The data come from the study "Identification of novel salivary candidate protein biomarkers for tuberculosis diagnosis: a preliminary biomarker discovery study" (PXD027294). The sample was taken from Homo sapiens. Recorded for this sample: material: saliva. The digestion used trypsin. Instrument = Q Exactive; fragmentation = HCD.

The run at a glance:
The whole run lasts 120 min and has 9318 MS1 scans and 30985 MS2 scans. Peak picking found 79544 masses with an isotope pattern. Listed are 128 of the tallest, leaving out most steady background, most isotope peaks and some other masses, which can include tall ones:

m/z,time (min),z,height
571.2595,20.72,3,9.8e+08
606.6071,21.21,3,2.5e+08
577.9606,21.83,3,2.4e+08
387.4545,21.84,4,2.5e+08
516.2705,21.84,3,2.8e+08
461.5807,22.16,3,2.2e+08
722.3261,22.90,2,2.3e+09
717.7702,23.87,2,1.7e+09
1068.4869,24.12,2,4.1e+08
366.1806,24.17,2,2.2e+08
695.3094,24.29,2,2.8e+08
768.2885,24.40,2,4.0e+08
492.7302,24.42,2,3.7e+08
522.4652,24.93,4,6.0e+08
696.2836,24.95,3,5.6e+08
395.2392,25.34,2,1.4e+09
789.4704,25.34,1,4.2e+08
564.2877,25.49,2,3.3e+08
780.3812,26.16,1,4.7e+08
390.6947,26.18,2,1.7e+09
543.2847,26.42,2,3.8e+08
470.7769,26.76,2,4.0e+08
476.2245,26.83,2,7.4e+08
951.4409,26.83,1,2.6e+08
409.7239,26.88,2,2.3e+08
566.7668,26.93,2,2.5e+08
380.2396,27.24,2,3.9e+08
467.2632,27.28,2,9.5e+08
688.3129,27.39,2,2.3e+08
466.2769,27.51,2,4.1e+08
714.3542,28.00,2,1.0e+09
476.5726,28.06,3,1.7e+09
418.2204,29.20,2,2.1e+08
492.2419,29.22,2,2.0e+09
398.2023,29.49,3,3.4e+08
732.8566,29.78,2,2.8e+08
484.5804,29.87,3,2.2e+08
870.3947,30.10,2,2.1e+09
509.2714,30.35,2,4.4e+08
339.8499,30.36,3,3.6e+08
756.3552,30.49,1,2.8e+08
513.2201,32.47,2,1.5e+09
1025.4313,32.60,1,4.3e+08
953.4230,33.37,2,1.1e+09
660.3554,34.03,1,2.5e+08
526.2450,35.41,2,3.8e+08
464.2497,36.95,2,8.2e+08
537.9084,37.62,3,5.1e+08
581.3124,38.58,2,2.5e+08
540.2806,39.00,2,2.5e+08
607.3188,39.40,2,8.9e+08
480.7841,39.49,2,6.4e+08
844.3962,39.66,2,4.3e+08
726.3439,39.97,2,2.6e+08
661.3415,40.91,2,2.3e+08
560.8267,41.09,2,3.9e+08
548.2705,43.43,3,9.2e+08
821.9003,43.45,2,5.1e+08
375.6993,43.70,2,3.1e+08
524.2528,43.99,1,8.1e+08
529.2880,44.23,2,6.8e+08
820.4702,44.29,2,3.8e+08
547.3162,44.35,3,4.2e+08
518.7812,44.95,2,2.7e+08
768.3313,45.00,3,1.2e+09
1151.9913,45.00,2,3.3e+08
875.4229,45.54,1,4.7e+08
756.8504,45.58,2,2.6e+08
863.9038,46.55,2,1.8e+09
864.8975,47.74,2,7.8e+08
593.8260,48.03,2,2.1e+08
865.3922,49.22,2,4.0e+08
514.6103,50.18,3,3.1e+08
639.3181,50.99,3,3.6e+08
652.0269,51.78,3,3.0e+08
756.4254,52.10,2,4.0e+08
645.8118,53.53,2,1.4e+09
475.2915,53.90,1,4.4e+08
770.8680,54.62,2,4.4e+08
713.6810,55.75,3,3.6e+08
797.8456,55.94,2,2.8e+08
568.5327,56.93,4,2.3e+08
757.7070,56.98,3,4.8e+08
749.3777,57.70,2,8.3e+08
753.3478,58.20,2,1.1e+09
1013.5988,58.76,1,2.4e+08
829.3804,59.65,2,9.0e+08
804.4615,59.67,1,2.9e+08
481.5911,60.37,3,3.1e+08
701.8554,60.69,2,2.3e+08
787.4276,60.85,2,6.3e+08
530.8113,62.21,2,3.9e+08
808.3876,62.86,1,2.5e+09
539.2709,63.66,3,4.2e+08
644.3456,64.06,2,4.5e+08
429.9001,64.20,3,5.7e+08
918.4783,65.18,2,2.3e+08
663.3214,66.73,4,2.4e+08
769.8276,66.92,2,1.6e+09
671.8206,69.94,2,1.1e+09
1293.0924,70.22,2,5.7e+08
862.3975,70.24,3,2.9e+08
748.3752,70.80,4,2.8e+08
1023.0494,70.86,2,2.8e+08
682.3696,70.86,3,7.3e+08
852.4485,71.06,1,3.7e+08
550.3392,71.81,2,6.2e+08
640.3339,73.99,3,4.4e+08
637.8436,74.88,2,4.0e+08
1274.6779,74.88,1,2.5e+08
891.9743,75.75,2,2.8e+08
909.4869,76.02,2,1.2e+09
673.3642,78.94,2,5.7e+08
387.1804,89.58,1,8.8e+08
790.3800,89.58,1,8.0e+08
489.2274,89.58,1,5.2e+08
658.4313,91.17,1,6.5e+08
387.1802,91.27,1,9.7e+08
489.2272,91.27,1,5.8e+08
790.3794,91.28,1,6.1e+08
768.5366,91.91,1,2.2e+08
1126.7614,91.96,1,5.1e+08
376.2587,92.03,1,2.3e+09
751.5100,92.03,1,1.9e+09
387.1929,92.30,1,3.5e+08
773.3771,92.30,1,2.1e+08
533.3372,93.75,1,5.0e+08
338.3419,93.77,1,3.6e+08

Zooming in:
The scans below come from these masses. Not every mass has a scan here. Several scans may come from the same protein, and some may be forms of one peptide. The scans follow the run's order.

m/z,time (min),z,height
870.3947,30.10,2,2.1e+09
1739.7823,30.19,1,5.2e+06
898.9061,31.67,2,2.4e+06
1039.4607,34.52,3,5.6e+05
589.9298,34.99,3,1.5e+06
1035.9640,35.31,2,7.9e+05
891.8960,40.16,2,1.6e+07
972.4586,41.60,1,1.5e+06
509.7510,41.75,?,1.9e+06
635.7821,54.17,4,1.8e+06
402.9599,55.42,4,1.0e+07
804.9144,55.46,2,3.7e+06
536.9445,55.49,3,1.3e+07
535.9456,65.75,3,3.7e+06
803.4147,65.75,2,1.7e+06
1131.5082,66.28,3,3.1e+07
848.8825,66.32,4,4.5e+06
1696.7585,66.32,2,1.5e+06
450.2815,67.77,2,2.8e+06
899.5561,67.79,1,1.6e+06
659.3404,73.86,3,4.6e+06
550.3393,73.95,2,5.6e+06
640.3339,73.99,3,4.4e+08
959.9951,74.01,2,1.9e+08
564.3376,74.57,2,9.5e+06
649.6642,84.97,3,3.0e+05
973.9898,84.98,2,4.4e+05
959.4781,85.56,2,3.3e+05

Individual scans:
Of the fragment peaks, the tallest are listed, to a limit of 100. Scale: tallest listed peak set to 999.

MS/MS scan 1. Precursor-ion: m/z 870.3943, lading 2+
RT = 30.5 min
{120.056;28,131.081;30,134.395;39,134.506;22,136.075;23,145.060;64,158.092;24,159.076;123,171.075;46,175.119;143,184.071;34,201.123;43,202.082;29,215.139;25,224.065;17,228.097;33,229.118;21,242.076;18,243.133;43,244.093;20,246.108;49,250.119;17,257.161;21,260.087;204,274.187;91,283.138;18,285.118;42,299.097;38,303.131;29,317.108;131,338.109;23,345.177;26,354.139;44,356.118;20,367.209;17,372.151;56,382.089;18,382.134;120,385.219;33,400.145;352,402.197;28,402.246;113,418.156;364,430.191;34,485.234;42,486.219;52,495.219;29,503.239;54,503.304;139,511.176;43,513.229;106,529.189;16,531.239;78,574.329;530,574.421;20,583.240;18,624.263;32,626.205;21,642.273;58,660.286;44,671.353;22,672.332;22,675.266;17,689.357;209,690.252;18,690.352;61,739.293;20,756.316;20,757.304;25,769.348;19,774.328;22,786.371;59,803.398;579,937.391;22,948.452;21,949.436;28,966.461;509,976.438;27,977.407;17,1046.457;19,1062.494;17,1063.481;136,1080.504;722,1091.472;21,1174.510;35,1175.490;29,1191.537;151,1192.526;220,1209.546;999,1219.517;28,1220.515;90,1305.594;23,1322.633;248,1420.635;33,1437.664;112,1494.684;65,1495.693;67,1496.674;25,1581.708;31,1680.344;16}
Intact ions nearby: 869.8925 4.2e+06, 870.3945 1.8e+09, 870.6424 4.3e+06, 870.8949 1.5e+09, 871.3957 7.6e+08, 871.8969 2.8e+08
Assignments:
  175.119 y1 +R
  274.187 y2 +V
  402.246 y3 +Q
  574.329 y5 +AT
  689.357 y6 +D
  803.398 y7 +N
  966.461 y8 +Y
  1080.504 y9 +N
  1209.546 y10 +E
  1322.633 y11 +I
  1437.664 y12 +D
  1494.684 y13 +G
  1581.708 y14 +S
  159.076 b2 +TG
  246.108 b3 +S
  303.131 b4 +G
  418.156 b5 +D
  531.239 b6 +I
  660.286 b7 +E
  774.328 b8 +N
  937.391 b9 +Y
  158.092 y1-NH3
  257.161 y2-NH3
  385.219 y3-NH3
  671.353 y6-H2O
  672.332 y6-NH3
  786.371 y7-NH3
  948.452 y8-H2O
  949.436 y8-NH3
  1062.494 y9-H2O
  1063.481 y9-NH3
  1191.537 y10-H2O
  1192.526 y10-NH3
  1305.594 y11-NH3
  1420.635 y12-NH3
  228.097 b3-H2O
  285.118 b4-H2O
  400.145 b5-H2O
  513.229 b6-H2O
  642.273 b7-H2O
  756.316 b8-H2O
  757.304 b8-NH3
  131.081 a2
  145.060 int. GS
  184.071 int. GSG-H2O
  201.123 int. DI-CO
  202.082 int. GSG
  215.139 int. IE-CO
  229.118 int. DI
  242.076 int. SGD-H2O
  243.133 int. IE
  244.093 int. EN
  260.087 int. SGD
  317.108 int. GSGD
  136.075 imm. Y
  1495.693 y13 isotope
Potential peptides: {"TGSGDIENYNDATQVR": "99%"}
Source protein: Alpha-amylase 1A (AMY1A, P0DUB6) (or a close relative)

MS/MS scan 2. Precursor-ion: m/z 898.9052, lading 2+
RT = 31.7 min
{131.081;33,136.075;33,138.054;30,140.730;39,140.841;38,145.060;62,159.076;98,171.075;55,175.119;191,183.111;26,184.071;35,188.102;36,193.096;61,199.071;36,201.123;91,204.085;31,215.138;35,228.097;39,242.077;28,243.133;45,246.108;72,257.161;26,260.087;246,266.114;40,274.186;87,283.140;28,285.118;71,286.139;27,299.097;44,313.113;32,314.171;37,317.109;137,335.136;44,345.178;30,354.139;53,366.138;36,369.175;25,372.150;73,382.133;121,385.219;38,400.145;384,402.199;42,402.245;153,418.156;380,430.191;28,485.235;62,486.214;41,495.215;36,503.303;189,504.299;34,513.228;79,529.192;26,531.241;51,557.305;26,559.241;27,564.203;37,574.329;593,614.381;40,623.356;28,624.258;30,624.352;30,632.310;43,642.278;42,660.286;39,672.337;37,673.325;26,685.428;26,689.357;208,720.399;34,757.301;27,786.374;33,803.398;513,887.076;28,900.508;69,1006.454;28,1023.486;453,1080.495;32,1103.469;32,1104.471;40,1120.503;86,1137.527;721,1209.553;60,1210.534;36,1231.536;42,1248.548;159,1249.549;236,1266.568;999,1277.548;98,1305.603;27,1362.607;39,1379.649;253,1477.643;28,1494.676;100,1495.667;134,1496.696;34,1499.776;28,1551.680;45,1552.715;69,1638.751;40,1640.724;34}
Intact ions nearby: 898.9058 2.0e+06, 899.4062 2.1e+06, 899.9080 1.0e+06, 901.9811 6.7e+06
Assignments: -
Potential peptides: no reliable match

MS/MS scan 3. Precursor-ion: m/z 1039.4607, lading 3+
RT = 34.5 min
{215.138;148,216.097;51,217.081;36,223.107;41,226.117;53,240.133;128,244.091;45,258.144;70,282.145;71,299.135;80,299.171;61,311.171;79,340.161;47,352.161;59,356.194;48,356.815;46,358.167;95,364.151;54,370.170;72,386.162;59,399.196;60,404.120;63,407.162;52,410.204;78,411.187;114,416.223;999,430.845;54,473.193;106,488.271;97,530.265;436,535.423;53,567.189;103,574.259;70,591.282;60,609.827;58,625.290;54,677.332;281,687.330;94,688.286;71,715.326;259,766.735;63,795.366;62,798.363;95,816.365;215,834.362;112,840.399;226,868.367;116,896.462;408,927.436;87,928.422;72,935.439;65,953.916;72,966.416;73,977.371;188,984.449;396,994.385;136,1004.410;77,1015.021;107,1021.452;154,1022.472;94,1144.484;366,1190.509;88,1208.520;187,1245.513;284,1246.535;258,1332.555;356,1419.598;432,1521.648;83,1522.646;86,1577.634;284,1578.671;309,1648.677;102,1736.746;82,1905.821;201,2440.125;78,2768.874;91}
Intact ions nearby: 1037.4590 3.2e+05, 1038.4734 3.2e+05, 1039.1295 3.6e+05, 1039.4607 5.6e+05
Assignments:
  416.223 y4
  530.265 y5 +N
  677.332 y6 +F
  840.399 y7 +Y
  927.436 y8 +S
  984.449 y9 +G
  1144.484 y10 +C[+57.0215]
  1245.513 y11 +T
  1332.555 y12 +S
  1419.598 y13 +S
  1577.634 y15 +GT
  1648.677 y16 +A
  868.367 y17++ +S
  1905.821 y19 +AV
  399.196 y4-NH3
  1022.472 b9-H2O
  258.144 a3
  216.097 int. SAG
Potential peptides: {"VDAVINHMC[+57.0215]GNAVSAGTSSTC[+57.0215]GSYFNPGSR": "90%"}
Source protein: Alpha-amylase 1A (AMY1A, P0DUB6) (or a close relative)

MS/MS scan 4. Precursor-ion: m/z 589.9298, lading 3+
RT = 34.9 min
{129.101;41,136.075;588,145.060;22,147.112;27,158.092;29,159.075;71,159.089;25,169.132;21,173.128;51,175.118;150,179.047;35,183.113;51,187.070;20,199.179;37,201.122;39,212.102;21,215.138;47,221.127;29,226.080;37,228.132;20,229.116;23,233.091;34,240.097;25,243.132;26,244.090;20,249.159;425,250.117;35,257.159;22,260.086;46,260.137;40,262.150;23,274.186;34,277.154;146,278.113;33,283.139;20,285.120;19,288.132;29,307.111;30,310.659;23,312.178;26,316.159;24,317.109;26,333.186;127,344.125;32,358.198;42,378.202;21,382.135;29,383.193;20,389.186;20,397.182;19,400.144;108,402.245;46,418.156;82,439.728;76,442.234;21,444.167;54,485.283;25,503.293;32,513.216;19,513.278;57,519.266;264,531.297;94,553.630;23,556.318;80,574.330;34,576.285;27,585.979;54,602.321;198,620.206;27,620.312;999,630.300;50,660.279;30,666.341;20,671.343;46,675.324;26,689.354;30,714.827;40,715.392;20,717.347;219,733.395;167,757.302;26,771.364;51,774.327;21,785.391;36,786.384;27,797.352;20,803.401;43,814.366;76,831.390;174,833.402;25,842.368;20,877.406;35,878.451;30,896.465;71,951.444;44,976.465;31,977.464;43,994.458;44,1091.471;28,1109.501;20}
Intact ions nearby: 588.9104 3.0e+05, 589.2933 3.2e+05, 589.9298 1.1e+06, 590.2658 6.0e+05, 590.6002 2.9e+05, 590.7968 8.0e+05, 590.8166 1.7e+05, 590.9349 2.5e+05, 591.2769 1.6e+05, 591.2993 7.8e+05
Assignments:
  175.118 y1 +R
  274.186 y2 +V
  402.245 y3 +Q
  602.321 y5 +AT[+27.9949]
  717.347 y6 +D
  831.390 y7 +N
  994.458 y8 +Y
  159.075 b2 +TG
  418.156 b5 +SGD
  660.279 b7 +IE
  774.327 b8 +N
  158.092 y1-NH3
  257.159 y2-NH3
  513.278 y4-H2O
  814.366 y7-NH3
  1091.471 y9-NH3
  285.120 b4-H2O
  400.144 b5-H2O
  757.302 b8-NH3
  260.086 int. SGD
  317.109 int. GSGD
  136.075 imm. Y
Potential peptides: {"TGSGDIENYNDAT[+27.9949]QVR": "45%"}
Source protein: Alpha-amylase 1A (AMY1A, P0DUB6) (or a close relative), if the peptide is right

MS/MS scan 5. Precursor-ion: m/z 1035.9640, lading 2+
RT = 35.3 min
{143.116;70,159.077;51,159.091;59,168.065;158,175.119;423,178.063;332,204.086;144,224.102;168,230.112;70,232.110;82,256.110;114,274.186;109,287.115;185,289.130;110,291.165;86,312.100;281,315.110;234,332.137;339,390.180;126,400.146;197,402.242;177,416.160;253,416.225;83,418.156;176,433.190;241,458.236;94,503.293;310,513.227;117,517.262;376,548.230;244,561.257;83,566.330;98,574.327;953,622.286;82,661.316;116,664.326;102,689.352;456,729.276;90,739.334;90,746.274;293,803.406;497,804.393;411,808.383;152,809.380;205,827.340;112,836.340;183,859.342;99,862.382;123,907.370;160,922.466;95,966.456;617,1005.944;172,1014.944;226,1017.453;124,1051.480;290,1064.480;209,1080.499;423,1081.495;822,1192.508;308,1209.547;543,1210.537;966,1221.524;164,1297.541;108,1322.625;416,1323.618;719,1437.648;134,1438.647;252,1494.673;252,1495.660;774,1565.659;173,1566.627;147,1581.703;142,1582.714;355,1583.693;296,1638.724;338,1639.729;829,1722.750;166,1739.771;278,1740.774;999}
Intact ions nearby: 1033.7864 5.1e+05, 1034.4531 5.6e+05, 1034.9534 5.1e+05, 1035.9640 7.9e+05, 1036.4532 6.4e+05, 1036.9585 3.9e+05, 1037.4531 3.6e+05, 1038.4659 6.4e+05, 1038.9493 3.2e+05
Against scan 1, this peptide measures about 331.14 Da heavier. Shared peaks include scan 1's y7, y8, y9, y10, y11, y12, y13 and y14. Moved by the same mass: scan 1's b6 to 862.382 (b8 here).
Assignments:
  175.119 y1 +R
  274.186 y2 +V
  402.242 y3 +Q
  503.293 y4 +T
  574.327 y5 +A
  689.352 y6 +D
  803.406 y7 +N
  966.456 y8 +Y
  1080.499 y9 +N
  1209.547 y10 +E
  1322.625 y11 +I
  1437.648 y12 +D
  1494.673 y13 +G
  1581.703 y14 +S
  1638.724 y15 +G
  1739.771 y16 +T
  332.137 b2 +C[+57.0215]K[+43.0058]
  433.190 b3 +T
  862.382 b8
  1192.508 y10-NH3
  739.334 y13-NH3++
  1722.750 y16-NH3
  315.110 b2-NH3
  416.160 b3-NH3
Potential peptides: {"C[+57.0215]K[+43.0058]TGSGDIENYNDATQVR": "70%", "[+43.0058]-C[+57.0215]KTGSGDIENYNDATQVR": "20%"}
The site of the modification is ambiguous.
Source protein: Alpha-amylase 1A (AMY1A, P0DUB6) (or a close relative)

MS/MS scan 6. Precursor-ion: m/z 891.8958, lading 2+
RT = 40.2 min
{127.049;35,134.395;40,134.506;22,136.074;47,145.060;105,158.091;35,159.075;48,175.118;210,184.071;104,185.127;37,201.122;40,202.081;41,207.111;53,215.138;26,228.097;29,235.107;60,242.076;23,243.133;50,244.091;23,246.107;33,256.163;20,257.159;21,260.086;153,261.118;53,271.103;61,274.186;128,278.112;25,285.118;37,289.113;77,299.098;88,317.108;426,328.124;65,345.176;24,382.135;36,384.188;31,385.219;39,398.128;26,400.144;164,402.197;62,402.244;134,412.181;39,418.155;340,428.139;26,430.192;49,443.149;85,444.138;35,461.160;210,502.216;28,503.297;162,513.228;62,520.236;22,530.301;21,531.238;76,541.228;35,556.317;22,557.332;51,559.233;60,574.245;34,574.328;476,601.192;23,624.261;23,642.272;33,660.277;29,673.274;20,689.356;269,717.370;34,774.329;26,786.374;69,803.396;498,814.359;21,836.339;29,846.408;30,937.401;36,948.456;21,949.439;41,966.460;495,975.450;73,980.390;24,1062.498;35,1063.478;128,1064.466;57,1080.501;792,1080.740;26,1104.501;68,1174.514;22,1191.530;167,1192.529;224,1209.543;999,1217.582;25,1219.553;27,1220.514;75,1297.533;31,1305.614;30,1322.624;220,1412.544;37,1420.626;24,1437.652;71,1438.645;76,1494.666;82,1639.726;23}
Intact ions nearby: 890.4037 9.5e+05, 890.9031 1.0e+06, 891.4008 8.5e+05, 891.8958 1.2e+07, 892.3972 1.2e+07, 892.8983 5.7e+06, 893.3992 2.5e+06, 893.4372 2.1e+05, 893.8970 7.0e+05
Against scan 1, the neutral mass is about 43.00 Da heavier. Shared peaks include scan 1's y6, y7, y8, y9, y10, y11, y12 and y13. Moved by the same mass: scan 1's b2 to 202.081, b3 to 289.113, b5 to 461.160, b6 to 574.245, b9 to 980.390.
Assignments:
  175.118 y1 +R
  274.186 y2 +V
  402.244 y3 +Q
  503.297 y4 +T
  574.328 y5 +A
  689.356 y6 +D
  803.396 y7 +N
  966.460 y8 +Y
  1080.501 y9 +N
  1209.543 y10 +E
  1322.624 y11 +I
  1437.652 y12 +D
  1494.666 y13 +G
  145.060 b1 +[+43.0058]-T
  202.081 b2 +G
  289.113 b3 +S
  461.160 b5 +GD
  574.245 b6 +I
  980.390 b9 +ENY
  158.091 y1-NH3
  257.159 y2-NH3
  385.219 y3-NH3
  556.317 y5-H2O
  786.374 y7-NH3
  948.456 y8-H2O
  949.439 y8-NH3
  1062.498 y9-H2O
  1063.478 y9-NH3
  1191.530 y10-H2O
  1420.626 y12-NH3
  184.071 b2-H2O
  271.103 b3-H2O
  328.124 b4-H2O
  443.149 b5-H2O
  261.118 a3
  215.138 int. IE-CO
  242.076 int. SGD-H2O
  243.133 int. IE
  244.091 int. EN
  260.086 int. SGD
  278.112 int. NY
  317.108 int. GSGD
  520.236 int. IENY
  136.074 imm. Y
  1192.529 y10-H2O isotope
  1438.645 y12 isotope
Potential peptides: {"[+43.0058]-TGSGDIENYNDATQVR": "85%"}
Source protein: Alpha-amylase 1A (AMY1A, P0DUB6) (or a close relative)

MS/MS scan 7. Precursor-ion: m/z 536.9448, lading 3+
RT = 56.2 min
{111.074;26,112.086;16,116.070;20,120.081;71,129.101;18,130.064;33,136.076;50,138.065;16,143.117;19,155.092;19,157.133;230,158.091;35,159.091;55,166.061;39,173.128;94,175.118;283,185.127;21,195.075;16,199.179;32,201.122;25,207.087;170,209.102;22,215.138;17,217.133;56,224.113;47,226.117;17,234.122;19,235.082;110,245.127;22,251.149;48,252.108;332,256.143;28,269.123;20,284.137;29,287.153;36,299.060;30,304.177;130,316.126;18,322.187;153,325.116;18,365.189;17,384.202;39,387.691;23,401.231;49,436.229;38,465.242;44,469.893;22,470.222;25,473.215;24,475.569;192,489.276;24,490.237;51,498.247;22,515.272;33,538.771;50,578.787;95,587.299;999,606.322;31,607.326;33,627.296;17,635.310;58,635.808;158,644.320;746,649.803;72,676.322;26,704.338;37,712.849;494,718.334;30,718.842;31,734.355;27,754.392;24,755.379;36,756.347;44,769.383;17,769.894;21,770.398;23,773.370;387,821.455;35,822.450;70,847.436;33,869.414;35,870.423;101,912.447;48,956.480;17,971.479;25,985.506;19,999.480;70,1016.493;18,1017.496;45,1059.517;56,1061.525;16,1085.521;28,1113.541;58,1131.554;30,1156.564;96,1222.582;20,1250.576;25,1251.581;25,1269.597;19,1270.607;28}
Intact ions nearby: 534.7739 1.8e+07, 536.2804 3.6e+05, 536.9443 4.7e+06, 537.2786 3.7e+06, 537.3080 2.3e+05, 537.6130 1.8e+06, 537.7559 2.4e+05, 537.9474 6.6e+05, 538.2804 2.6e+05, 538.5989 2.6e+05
Assignments:
  175.118 y1 +R
  490.237 y3 +WE
  676.322 y4 +W
  773.370 y5 +P
  465.242 y6++ +R
  538.771 y7++ +F
  587.299 y8++ +P
  644.320 y9++ +N
  712.849 y10++ +H
  475.569 y10+++
  185.127 b2 +AI
  322.187 b3 +H
  436.229 b4 +N
  158.091 y1-NH3
  473.215 y3-NH3
  756.347 y5-NH3
  912.447 y6-NH3
  1059.517 y7-NH3
  1156.564 y8-NH3
  578.787 y8-NH3++
  1270.607 y9-NH3
  635.310 y9-H2O++
  635.808 y9-NH3++
  704.338 y10-NH3++
  304.177 b3-H2O
  515.272 b5-H2O
  157.133 a2
  217.133 int. PF-CO
  224.113 int. HN-CO
  245.127 int. PF
  251.149 int. IH
  252.108 int. HN
  256.143 int. PW-CO
  284.137 int. PW
  316.126 int. WE
  365.189 int. IHN
  401.231 int. PFR
  112.086 imm. R-NH3
  120.081 imm. F
  159.091 imm. W
Potential peptides: {"AIHNPFRPWWER": "99%"}
Source protein: Alpha-amylase 1A (AMY1A, P0DUB6) (or a close relative)

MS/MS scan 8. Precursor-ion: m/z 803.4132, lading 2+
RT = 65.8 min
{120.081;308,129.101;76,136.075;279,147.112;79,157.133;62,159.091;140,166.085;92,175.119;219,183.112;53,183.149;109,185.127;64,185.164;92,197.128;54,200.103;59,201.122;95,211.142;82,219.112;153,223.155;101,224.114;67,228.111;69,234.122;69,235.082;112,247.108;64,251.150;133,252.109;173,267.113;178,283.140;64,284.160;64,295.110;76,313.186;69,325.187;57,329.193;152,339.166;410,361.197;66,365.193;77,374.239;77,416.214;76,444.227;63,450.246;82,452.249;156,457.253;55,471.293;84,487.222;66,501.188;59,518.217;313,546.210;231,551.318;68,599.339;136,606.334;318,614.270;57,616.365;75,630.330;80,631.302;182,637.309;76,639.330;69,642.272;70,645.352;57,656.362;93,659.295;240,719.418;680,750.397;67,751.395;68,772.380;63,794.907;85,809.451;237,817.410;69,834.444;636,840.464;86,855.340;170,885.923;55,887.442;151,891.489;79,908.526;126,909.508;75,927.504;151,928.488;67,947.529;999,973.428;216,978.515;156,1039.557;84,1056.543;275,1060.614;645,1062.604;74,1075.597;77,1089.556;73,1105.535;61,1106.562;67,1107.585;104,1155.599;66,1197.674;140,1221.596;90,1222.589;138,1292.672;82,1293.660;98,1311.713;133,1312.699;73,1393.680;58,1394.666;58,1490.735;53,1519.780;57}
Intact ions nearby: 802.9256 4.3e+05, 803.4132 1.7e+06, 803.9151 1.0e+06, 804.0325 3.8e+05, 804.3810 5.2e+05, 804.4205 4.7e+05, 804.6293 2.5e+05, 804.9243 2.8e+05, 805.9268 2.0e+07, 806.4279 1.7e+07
Assignments:
  175.119 y1 +R
  450.246 y4 +AGF
  606.334 y6 +GV
  719.418 y7 +I
  834.444 y8 +D
  947.529 y9 +I
  1060.614 y10 +L
  1197.674 y11 +H
  599.339 y11++
  1311.713 y12 +N
  656.362 y12++
  295.110 b2 +YM
  546.210 b4 +NH
  659.295 b5 +L
  772.380 b6 +I
  361.197 y3-H2O
  817.410 y8-NH3
  642.272 b5-NH3
  267.113 a2
  518.217 a4
  631.302 a5
  223.155 int. HL-CO
  224.114 int. NH-CO
  251.150 int. HL
  252.109 int. NH
  365.193 int. NHL
  120.081 imm. F
  136.075 imm. Y
Potential peptides: {"YMNHLIDIGVAGFR": "99%"}
Source protein: Alpha-amylase 1A (AMY1A, P0DUB6) (or a close relative)

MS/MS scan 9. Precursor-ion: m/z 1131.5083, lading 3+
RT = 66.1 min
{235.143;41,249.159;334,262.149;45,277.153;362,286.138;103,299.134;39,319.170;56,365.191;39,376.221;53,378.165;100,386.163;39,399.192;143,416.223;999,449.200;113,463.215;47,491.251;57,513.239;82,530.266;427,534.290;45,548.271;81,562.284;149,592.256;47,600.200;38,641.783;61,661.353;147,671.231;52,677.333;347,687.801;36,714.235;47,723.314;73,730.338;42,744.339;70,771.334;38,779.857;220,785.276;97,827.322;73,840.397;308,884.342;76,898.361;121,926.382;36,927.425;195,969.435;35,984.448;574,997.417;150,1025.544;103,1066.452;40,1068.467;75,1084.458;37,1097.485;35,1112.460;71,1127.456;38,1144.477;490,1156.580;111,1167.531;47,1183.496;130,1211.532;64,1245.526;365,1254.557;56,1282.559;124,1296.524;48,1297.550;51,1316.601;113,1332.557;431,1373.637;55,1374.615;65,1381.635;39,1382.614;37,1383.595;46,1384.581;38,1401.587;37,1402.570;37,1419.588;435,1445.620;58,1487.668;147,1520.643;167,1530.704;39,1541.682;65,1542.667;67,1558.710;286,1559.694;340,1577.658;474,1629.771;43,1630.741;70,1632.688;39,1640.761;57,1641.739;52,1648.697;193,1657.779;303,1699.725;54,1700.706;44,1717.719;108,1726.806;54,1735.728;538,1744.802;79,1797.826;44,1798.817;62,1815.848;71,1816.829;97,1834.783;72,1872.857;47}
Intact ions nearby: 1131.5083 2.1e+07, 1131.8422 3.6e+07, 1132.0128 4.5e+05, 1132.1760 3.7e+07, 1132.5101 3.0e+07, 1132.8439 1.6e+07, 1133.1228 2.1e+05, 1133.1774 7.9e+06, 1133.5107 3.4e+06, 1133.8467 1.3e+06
Compared with scan 3, this peptide measures about 276.14 Da heavier. Recurring here: scan 3's y8, y9, y10, y11, y12, y13, y15 and y16.
Assignments:
  262.149 y2 +SR
  319.170 y3 +G
  416.223 y4 +P
  530.266 y5 +N
  677.333 y6 +F
  840.397 y7 +Y
  927.425 y8 +S
  984.448 y9 +G
  1144.477 y10 +C[+57.0215]
  1245.526 y11 +T
  1332.557 y12 +S
  1419.588 y13 +S
  1520.643 y14 +T
  1577.658 y15 +G
  1648.697 y16 +A
  1735.728 y17 +S
  1834.783 y18 +V
  277.153 b2 +IY
  376.221 b3 +V
  491.251 b4 +D
  562.284 b5 +A
  661.353 b6 +V
  1025.544 b9 +INH
  1156.580 b10 +M
  1316.601 b11 +C[+57.0215]
  1373.637 b12 +G
  1487.668 b13 +N
  744.339 b13++
  1558.710 b14 +A
  779.857 b14++
  1657.779 b15 +V
  1744.802 b16 +S
  1815.848 b17 +A
  1872.857 b18 +G
  513.239 y5-NH3
  1127.456 y10-NH3
  1401.587 y13-H2O
  1402.570 y13-NH3
  1717.719 y17-H2O
  1541.682 b14-NH3
  1640.761 b15-NH3
  1726.806 b16-H2O
  1797.826 b17-H2O
  1798.817 b17-NH3
  249.159 a2
  534.290 a5
  1530.704 a14
  1629.771 a15
  286.138 int. VDA
  365.191 int. INH
  378.165 int. YVD
  449.200 int. YVDA
Potential peptides: {"IYVDAVINHMC[+57.0215]GNAVSAGTSSTC[+57.0215]GSYFNPGSR": "99%"}
Source protein: Alpha-amylase 1A (AMY1A, P0DUB6) (or a close relative)

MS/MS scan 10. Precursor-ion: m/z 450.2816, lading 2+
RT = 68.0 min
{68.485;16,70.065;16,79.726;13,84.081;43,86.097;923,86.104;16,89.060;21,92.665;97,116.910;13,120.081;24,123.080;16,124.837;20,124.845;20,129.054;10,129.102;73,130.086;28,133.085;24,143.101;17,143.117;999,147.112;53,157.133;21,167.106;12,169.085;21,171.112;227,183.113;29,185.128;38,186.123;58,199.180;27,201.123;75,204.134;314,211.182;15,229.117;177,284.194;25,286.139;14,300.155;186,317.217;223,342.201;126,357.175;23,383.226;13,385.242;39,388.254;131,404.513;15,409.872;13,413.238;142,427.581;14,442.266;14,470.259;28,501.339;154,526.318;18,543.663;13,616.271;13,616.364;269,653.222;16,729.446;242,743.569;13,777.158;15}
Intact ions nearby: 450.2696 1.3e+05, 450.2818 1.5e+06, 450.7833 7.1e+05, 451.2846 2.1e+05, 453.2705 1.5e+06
Assignments:
  147.112 y1 +K
  204.134 y2 +G
  317.217 y3 +L
  388.254 y4 +A
  501.339 y5 +L
  616.364 y6 +D
  729.446 y7 +L
  171.112 b2 +GL
  284.194 b3 +L
  129.102 y1-H2O
  130.086 y1-NH3
  186.123 y2-H2O
  143.117 a2
  157.133 int. LA-CO
  185.128 int. LA
  201.123 int. LD-CO
  229.117 int. LD
  300.155 int. DLA
  342.201 int. LLD
  413.238 int. LDLA
  84.081 imm. K-NH3
  86.097 imm. L/I
Potential peptides: {"GLLDLALGK": "99%"}
Source protein: Alpha-amylase 1A (AMY1A, P0DUB6)

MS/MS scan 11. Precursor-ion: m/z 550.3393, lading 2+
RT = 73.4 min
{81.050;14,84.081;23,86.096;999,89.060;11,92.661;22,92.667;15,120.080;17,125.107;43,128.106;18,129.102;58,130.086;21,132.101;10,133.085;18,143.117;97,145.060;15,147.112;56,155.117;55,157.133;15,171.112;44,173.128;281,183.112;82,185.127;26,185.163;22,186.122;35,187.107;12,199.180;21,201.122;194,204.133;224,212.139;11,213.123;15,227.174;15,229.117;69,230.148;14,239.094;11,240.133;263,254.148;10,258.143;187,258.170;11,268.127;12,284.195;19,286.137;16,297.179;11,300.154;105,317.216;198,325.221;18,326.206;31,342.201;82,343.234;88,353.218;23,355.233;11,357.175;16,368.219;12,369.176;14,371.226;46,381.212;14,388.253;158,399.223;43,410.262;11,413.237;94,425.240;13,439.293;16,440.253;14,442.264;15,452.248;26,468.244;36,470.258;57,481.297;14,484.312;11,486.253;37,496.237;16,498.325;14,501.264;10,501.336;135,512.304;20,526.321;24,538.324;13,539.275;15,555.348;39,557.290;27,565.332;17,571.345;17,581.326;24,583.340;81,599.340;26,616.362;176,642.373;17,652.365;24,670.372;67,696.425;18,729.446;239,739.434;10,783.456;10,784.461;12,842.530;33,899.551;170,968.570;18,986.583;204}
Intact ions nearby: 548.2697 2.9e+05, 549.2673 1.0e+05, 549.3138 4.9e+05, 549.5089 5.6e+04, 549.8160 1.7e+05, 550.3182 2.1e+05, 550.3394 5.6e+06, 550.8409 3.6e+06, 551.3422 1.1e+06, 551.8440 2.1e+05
Compared with scan 10, the neutral mass is about 200.12 Da heavier. The peaks in common include that scan's y1, y2, y3, y4, y5, y6 and y7. Moved by the same mass: that scan's b2 to 371.226 (b4 here), b3 to 484.312 (b5 here).
Assignments:
  147.112 y1 +K
  204.133 y2 +G
  317.216 y3 +L
  388.253 y4 +A
  501.336 y5 +L
  616.362 y6 +D
  729.446 y7 +L
  842.530 y8 +L
  899.551 y9 +G
  986.583 y10 +S
  201.122 b2 +LS
  258.143 b3 +G
  371.226 b4 +L
  484.312 b5 +L
  599.340 b6 +D
  783.456 b8 +LA
  129.102 y1-H2O
  130.086 y1-NH3
  186.122 y2-H2O
  187.107 y2-NH3
  968.570 y10-H2O
  183.112 b2-H2O
  240.133 b3-H2O
  353.218 b4-H2O
  581.326 b6-H2O
  173.128 a2
  230.148 a3
  343.234 a4
  571.345 a6
  143.117 int. GL-CO
  145.060 int. SG
  157.133 int. LA-CO
  171.112 int. GL
  185.127 int. LA
  199.180 int. LL-CO
  227.174 int. LL
  229.117 int. LD
  284.195 int. GLL
  300.154 int. DLA
  342.201 int. LLD
  355.233 int. LALG
  399.223 int. GLLD
  413.237 int. LDLA
  84.081 imm. K-NH3
  86.096 imm. L/I
Potential peptides: {"LSGLLDLALGK": "99%"}
Source protein: Alpha-amylase 1A (AMY1A, P0DUB6)

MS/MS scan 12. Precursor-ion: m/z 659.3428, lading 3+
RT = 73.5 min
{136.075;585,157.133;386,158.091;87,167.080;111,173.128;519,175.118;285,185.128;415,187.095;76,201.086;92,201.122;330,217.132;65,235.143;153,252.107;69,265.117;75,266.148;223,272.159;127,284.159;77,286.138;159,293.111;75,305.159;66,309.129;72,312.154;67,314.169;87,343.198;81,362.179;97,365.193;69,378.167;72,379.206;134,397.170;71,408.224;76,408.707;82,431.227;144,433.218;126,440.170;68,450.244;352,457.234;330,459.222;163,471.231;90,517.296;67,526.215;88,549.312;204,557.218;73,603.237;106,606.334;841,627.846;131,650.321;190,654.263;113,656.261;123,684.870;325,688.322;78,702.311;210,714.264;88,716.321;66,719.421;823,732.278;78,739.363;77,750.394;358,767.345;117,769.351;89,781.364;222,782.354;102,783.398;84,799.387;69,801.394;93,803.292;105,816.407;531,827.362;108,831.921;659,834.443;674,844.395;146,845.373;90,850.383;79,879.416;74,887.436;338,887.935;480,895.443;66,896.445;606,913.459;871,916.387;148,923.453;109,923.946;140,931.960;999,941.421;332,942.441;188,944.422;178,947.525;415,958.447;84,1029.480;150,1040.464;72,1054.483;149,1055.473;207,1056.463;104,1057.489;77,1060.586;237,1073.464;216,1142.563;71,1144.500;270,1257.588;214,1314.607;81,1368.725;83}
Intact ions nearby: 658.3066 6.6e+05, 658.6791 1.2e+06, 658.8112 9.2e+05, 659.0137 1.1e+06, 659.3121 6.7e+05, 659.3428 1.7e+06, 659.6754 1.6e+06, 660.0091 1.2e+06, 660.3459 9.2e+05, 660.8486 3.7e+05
Relative to scan 8, this peptide measures about 370.19 Da heavier. Recurring here: that scan's y1, y4, y6, y7, y8 and y9. Shifted by that mass: that scan's b4 to 916.387 (b7 here), b5 to 1029.480 (b8 here), b6 to 1142.563 (b9 here).
Assignments:
  175.118 y1 +R
  379.206 y3 +GF
  450.244 y4 +A
  549.312 y5 +V
  606.334 y6 +G
  719.421 y7 +I
  834.443 y8 +D
  947.525 y9 +I
  627.846 y11++ +H[+57.0215]L
  1368.725 y12 +N
  684.870 y12++
  750.394 y13++ +M
  831.921 y14++ +Y
  896.445 y15++ +E
  931.960 y16++ +A
  185.128 b2 +IA
  314.169 b3 +E
  916.387 b7
  1029.480 b8 +L
  1142.563 b9 +I
  1257.588 b10 +D
  158.091 y1-NH3
  305.159 y2-NH3
  362.179 y3-NH3
  433.218 y4-NH3
  887.436 y15-H2O++
  887.935 y15-NH3++
  923.453 y16-NH3++
  459.222 b4-H2O
  157.133 a2
  201.086 int. AE
  265.117 int. EY-CO
  286.138 int. DIG
  293.111 int. EY
  309.129 int. NH[+57.0215]
  440.170 int. MNH[+57.0215]
  136.075 imm. Y
Potential peptides: {"IAEYMNH[+57.0215]LIDIGVAGFR": "90%"}
Source protein: Alpha-amylase 1A (AMY1A, P0DUB6) (or a close relative)

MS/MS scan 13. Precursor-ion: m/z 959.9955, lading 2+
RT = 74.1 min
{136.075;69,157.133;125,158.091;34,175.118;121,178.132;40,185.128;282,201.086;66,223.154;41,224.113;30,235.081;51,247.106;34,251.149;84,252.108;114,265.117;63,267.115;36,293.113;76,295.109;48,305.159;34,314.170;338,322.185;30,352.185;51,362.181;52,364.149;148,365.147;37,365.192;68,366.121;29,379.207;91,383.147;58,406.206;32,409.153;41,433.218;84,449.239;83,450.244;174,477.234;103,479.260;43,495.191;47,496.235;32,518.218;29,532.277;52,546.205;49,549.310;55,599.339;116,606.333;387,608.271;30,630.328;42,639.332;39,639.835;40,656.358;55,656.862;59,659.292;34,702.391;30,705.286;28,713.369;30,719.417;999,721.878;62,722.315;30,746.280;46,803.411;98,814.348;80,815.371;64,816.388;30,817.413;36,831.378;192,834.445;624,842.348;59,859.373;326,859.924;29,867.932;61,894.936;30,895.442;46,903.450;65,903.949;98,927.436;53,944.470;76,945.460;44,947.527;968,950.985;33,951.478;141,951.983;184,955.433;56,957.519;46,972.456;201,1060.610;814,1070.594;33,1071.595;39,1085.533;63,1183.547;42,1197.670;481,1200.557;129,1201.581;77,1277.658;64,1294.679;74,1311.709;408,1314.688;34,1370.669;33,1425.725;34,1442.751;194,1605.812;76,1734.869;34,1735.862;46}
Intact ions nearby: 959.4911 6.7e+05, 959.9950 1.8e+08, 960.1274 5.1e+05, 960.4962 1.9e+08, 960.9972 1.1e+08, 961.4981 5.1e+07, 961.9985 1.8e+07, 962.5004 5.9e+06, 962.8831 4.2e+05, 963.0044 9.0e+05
Against scan 12, the neutral mass is about 57.03 Da lighter. Shared peaks include that scan's y1, y3, y4, y5, y6, y7, y8 and y9. Moved by the same mass, divided by the ion's charge: scan 12's b7 to 859.373, b8 to 972.456, b9 to 1085.533, b10 to 1200.557, y11++ to 599.339.
Assignments:
  175.118 y1 +R
  322.185 y2 +F
  379.207 y3 +G
  450.244 y4 +A
  549.310 y5 +V
  606.333 y6 +G
  719.417 y7 +I
  834.445 y8 +D
  947.527 y9 +I
  1060.610 y10 +L
  1197.670 y11 +H
  599.339 y11++
  1311.709 y12 +N
  656.358 y12++
  1442.751 y13 +M
  721.878 y13++
  1605.812 y14 +Y
  803.411 y14++
  1734.869 y15 +E
  867.932 y15++
  903.450 y16++ +A
  185.128 b2 +IA
  314.170 b3 +E
  477.234 b4 +Y
  608.271 b5 +M
  722.315 b6 +N
  859.373 b7 +H
  972.456 b8 +L
  1085.533 b9 +I
  1200.557 b10 +D
  1370.669 b12 +IG
  158.091 y1-NH3
  305.159 y2-NH3
  362.181 y3-NH3
  433.218 y4-NH3
  702.391 y7-NH3
  817.413 y8-NH3
  1294.679 y12-NH3
  1425.725 y13-NH3
  713.369 y13-NH3++
  894.936 y16-NH3++
  705.286 b6-NH3
  842.348 b7-NH3
  955.433 b8-NH3
  1183.547 b10-NH3
  157.133 a2
  449.239 a4
  831.378 a7
  950.985 precursor-H2O++
  951.478 precursor-NH3++
  201.086 int. AE
  223.154 int. HL-CO
  224.113 int. NH-CO
  251.149 int. HL
  252.108 int. NH
  265.117 int. EY-CO
  267.115 int. YM-CO
  293.113 int. EY
  295.109 int. YM
  364.149 int. AEY
  365.192 int. NHL
  383.147 int. MNH
  409.153 int. YMN
  479.260 int. HLID
  495.191 int. AEYM
  496.235 int. MNHL
  136.075 imm. Y
  656.862 y12++ isotope
  895.442 y16-NH3++ isotope
  903.949 y16++ isotope
  951.983 precursor-NH3++ isotope
  1735.862 y15 isotope
Potential peptides: {"IAEYMNHLIDIGVAGFR": "99%"}
Source protein: Alpha-amylase 1A (AMY1A, P0DUB6) (or a close relative)

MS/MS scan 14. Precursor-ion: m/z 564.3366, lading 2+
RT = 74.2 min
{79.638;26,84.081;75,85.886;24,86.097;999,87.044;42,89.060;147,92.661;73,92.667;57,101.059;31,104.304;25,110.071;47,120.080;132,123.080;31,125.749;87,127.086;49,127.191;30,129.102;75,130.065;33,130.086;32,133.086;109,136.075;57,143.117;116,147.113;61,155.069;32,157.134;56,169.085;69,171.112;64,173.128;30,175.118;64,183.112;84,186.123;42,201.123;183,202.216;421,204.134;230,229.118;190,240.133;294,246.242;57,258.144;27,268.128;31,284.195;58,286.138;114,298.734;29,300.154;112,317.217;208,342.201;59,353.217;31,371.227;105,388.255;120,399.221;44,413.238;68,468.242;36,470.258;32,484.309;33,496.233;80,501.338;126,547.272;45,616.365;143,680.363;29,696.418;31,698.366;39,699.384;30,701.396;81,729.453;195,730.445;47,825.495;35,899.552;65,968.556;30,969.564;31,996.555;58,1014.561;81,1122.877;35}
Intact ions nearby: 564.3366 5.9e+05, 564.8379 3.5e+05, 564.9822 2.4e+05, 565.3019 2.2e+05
Relative to scan 11, the neutral mass is about 27.99 Da heavier. The peaks in common include scan 11's y1, y2, y3, y4, y5, y6, y7 and y9. Shifted by that mass: scan 11's b2 to 229.118, b3 to 286.138, b4 to 399.221.
Assignments:
  147.113 y1 +K
  204.134 y2 +G
  317.217 y3 +L
  388.255 y4 +A
  501.338 y5 +L
  616.365 y6 +D
  729.453 y7 +L
  899.552 y9 +GL
  229.118 b2 +LS[+27.9949]
  286.138 b3 +G
  399.221 b4 +L
  129.102 y1-H2O
  130.086 y1-NH3
  186.123 y2-H2O
  371.227 y4-NH3
  484.309 y5-NH3
  268.128 b3-H2O
  201.123 a2
  258.144 a3
  143.117 int. GL-CO
  171.112 int. GL
  284.195 int. GLL
  300.154 int. DLA
  342.201 int. LLD
  413.238 int. LDLA
  84.081 imm. K-NH3
  86.097 imm. L/I
Potential peptides: {"LS[+27.9949]GLLDLALGK": "55%", "[+27.9949]-LSGLLDLALGK": "35%"}
The site of the modification is ambiguous.
Source protein: Alpha-amylase 1A (AMY1A, P0DUB6)

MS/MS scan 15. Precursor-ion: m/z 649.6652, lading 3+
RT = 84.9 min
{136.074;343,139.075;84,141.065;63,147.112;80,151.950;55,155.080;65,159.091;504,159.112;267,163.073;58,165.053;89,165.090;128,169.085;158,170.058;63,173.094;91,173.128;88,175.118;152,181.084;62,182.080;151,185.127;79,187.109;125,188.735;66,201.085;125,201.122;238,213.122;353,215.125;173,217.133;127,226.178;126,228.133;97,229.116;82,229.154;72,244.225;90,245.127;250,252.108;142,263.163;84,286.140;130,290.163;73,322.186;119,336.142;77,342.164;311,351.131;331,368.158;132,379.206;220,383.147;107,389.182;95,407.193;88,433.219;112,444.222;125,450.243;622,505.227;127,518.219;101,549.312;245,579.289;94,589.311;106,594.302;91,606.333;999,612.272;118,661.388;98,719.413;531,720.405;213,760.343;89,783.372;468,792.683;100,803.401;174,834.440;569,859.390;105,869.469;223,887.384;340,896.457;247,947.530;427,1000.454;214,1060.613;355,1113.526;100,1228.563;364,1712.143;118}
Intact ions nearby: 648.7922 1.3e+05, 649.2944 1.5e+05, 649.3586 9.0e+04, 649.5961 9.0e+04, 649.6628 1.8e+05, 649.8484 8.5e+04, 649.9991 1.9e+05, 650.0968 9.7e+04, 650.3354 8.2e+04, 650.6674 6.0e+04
Compared with scan 13, this peptide measures about 28.00 Da heavier. Shared peaks include that scan's y4, y5, y6, y7, y8, y9, y10 and y14++. Shifted by that mass: that scan's b2 to 213.122, b3 to 342.164, b4 to 505.227, b8 to 1000.454, b9 to 1113.526.
Assignments:
  175.118 y1 +R
  322.186 y2 +F
  379.206 y3 +G
  450.243 y4 +A
  549.312 y5 +V
  606.333 y6 +G
  719.413 y7 +I
  834.440 y8 +D
  947.530 y9 +I
  1060.613 y10 +L
  803.401 y14++
  213.122 b2 +[+27.9949]-IA
  342.164 b3 +E
  505.227 b4 +Y
  1000.454 b8
  1113.526 b9 +I
  1228.563 b10 +D
  433.219 y4-NH3
  589.311 y6-NH3
  185.127 a2
  201.085 int. AE
  201.122 int. ID-CO
  228.133 int. GVA
  229.116 int. ID
  252.108 int. NH
  286.140 int. DIG
  383.147 int. MNH
  136.074 imm. Y
Potential peptides: {"[+27.9949]-IAEYMNHLIDIGVAGFR": "85%"}
Source protein: Alpha-amylase 1A (AMY1A, P0DUB6) (or a close relative)

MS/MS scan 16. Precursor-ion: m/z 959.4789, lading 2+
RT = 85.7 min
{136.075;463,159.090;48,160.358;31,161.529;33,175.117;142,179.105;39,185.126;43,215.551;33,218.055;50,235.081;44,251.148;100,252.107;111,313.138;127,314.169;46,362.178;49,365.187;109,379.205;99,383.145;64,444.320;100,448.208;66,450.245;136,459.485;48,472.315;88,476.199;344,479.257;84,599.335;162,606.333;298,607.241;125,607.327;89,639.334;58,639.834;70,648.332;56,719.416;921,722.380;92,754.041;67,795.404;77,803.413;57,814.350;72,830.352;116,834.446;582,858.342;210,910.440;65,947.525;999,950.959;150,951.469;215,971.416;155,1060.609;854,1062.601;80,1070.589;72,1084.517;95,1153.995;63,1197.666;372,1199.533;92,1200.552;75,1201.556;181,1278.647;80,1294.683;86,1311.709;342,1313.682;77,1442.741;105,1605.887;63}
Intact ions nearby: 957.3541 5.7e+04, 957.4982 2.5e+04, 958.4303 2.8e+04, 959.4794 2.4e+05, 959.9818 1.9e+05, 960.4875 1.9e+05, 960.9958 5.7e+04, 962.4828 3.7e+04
Assignments: -
Potential peptides: unknown

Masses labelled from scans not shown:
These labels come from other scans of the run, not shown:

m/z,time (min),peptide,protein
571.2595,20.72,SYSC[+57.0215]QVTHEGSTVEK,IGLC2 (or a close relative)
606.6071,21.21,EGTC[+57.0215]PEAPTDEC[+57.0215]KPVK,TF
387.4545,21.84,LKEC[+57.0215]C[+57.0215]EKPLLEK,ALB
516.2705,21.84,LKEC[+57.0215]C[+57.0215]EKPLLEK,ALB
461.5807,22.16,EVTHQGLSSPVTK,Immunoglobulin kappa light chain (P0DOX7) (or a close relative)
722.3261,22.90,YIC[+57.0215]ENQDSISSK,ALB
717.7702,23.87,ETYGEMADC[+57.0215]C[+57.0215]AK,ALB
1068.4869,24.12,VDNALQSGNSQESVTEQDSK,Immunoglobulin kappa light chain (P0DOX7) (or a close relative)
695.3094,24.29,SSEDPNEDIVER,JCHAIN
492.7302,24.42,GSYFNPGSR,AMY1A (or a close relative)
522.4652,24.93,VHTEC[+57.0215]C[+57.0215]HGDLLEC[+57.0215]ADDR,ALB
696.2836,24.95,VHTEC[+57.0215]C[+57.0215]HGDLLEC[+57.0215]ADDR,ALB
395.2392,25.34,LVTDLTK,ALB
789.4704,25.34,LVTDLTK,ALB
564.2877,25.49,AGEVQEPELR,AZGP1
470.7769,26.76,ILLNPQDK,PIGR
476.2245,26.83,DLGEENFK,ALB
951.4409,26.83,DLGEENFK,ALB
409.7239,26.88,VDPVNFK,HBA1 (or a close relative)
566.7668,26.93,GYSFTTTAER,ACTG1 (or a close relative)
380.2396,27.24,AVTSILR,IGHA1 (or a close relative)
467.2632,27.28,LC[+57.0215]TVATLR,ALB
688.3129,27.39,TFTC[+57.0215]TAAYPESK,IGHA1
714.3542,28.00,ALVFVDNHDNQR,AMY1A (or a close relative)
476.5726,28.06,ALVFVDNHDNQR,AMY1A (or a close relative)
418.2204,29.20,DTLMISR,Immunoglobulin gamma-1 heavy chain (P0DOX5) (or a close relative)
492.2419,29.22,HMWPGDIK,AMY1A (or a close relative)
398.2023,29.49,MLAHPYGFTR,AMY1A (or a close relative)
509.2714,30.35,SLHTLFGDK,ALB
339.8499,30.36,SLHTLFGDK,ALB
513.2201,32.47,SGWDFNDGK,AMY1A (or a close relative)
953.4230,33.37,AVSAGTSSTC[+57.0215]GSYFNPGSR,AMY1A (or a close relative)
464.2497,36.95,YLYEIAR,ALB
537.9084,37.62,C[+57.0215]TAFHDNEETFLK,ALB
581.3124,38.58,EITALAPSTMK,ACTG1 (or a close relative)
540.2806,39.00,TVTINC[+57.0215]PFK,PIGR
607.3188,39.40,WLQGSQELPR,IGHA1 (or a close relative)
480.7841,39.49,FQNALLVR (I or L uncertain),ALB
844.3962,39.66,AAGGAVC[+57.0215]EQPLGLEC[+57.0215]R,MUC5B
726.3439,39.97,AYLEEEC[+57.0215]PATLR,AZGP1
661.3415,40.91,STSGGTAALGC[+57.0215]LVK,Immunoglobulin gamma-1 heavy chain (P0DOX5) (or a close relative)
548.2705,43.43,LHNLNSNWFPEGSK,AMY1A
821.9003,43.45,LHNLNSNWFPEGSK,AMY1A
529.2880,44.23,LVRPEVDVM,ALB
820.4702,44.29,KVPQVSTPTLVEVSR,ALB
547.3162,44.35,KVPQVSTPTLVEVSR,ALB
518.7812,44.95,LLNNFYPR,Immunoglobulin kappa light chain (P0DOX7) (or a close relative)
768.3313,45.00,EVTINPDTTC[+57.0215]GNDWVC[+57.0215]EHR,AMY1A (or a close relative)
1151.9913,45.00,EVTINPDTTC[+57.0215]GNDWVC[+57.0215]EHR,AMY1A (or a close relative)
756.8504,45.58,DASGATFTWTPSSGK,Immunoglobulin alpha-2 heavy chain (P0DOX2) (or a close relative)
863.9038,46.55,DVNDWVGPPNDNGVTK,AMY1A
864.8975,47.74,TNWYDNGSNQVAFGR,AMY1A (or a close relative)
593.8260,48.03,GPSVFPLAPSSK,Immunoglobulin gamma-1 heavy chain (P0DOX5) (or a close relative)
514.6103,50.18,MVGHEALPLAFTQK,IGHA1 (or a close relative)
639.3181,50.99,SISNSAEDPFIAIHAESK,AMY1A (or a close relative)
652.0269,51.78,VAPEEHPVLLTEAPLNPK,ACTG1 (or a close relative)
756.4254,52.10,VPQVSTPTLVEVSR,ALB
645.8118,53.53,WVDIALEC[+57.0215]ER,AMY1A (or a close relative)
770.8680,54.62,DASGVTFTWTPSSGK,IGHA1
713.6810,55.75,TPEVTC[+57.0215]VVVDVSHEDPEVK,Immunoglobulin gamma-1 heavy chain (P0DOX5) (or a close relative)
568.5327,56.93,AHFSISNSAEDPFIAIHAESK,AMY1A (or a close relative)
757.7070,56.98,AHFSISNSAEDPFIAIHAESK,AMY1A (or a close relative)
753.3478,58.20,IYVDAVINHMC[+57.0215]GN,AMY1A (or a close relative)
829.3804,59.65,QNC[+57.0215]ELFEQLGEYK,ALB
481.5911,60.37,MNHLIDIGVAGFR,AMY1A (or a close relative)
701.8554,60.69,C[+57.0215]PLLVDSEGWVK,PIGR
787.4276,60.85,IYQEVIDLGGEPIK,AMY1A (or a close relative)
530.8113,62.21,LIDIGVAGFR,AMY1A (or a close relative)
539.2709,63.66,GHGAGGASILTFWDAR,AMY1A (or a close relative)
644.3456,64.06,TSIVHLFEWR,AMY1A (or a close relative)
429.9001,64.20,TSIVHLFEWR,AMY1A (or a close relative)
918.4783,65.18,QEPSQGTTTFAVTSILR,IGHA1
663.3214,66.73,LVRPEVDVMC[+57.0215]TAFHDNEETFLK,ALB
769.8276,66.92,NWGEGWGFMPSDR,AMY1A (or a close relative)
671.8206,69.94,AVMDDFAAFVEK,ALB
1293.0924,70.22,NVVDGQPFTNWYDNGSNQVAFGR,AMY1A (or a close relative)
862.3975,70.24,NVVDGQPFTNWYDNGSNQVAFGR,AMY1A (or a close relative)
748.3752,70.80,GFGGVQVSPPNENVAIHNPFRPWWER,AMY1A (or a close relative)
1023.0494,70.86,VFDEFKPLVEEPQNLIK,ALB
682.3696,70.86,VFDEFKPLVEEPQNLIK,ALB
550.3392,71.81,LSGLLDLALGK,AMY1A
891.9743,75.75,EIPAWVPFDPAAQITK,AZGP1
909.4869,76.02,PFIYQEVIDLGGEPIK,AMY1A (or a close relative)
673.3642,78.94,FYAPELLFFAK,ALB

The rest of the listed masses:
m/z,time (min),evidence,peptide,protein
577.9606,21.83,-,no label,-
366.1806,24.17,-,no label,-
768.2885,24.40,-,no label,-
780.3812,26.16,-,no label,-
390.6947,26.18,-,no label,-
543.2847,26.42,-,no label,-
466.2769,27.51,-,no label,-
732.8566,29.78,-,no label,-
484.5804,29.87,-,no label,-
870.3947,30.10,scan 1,TGSGDIENYNDATQVR,AMY1A (or a close relative)
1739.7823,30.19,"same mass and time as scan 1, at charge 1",TGSGDIENYNDATQVR,AMY1A (or a close relative)
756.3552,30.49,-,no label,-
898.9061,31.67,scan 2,no label,-
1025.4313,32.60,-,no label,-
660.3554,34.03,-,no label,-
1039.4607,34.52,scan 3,VDAVINHMC[+57.0215]GNAVSAGTSSTC[+57.0215]GSYFNPGSR,AMY1A (or a close relative)
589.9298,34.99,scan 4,TGSGDIENYNDAT[+27.9949]QVR (only a guess),"AMY1A (or a close relative), if the peptide is right"
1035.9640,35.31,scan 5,C[+57.0215]K[+43.0058]TGSGDIENYNDATQVR (site uncertain),AMY1A (or a close relative)
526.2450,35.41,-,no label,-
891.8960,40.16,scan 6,[+43.0058]-TGSGDIENYNDATQVR,AMY1A (or a close relative)
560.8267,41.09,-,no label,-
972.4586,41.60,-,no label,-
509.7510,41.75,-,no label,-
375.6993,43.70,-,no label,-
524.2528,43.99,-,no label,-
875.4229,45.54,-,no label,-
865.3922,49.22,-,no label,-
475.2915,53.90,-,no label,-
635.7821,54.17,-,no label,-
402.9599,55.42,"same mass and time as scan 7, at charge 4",AIHNPFRPWWER,AMY1A (or a close relative)
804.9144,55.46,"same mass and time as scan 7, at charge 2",AIHNPFRPWWER,AMY1A (or a close relative)
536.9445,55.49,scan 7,AIHNPFRPWWER,AMY1A (or a close relative)
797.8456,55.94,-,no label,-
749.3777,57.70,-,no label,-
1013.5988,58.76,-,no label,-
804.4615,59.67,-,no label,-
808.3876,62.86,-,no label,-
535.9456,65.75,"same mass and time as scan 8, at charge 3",YMNHLIDIGVAGFR,AMY1A (or a close relative)
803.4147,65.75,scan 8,YMNHLIDIGVAGFR,AMY1A (or a close relative)
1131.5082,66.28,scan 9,IYVDAVINHMC[+57.0215]GNAVSAGTSSTC[+57.0215]GSYFNPGSR,AMY1A (or a close relative)
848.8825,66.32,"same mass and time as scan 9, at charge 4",IYVDAVINHMC[+57.0215]GNAVSAGTSSTC[+57.0215]GSYFNPGSR,AMY1A (or a close relative)
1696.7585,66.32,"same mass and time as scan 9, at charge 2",IYVDAVINHMC[+57.0215]GNAVSAGTSSTC[+57.0215]GSYFNPGSR,AMY1A (or a close relative)
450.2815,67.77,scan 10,GLLDLALGK,AMY1A
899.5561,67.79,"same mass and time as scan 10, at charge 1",GLLDLALGK,AMY1A
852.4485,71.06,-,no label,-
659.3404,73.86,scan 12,IAEYMNH[+57.0215]LIDIGVAGFR,AMY1A (or a close relative)
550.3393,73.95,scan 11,LSGLLDLALGK,AMY1A
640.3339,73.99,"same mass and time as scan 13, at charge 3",IAEYMNHLIDIGVAGFR,AMY1A (or a close relative)
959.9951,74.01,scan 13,IAEYMNHLIDIGVAGFR,AMY1A (or a close relative)
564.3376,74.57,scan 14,LS[+27.9949]GLLDLALGK (site uncertain),AMY1A
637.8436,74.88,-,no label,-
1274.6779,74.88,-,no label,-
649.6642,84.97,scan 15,[+27.9949]-IAEYMNHLIDIGVAGFR,AMY1A (or a close relative)
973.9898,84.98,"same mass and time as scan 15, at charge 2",[+27.9949]-IAEYMNHLIDIGVAGFR,AMY1A (or a close relative)
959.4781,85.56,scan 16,no label,-
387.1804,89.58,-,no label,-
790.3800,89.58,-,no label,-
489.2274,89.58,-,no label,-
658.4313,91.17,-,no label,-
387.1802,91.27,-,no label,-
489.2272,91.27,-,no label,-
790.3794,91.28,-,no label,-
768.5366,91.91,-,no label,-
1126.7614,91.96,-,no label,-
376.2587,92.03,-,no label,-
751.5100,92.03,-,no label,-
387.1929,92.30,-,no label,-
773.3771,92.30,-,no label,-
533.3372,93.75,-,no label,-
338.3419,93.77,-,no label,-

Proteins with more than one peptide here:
- Scans 1, 3, 5, 6, 7, 8, 9, 10, 11, 12, 13, 14 and 15: 9 peptides of Alpha-amylase 1A (AMY1A, P0DUB6). These scans cover residues 65-76, 108-139, 156-173, 177-187 and 194-210 of its 511 residues. 7 of the peptides could also come from a close relative. Scan 4 may belong here too.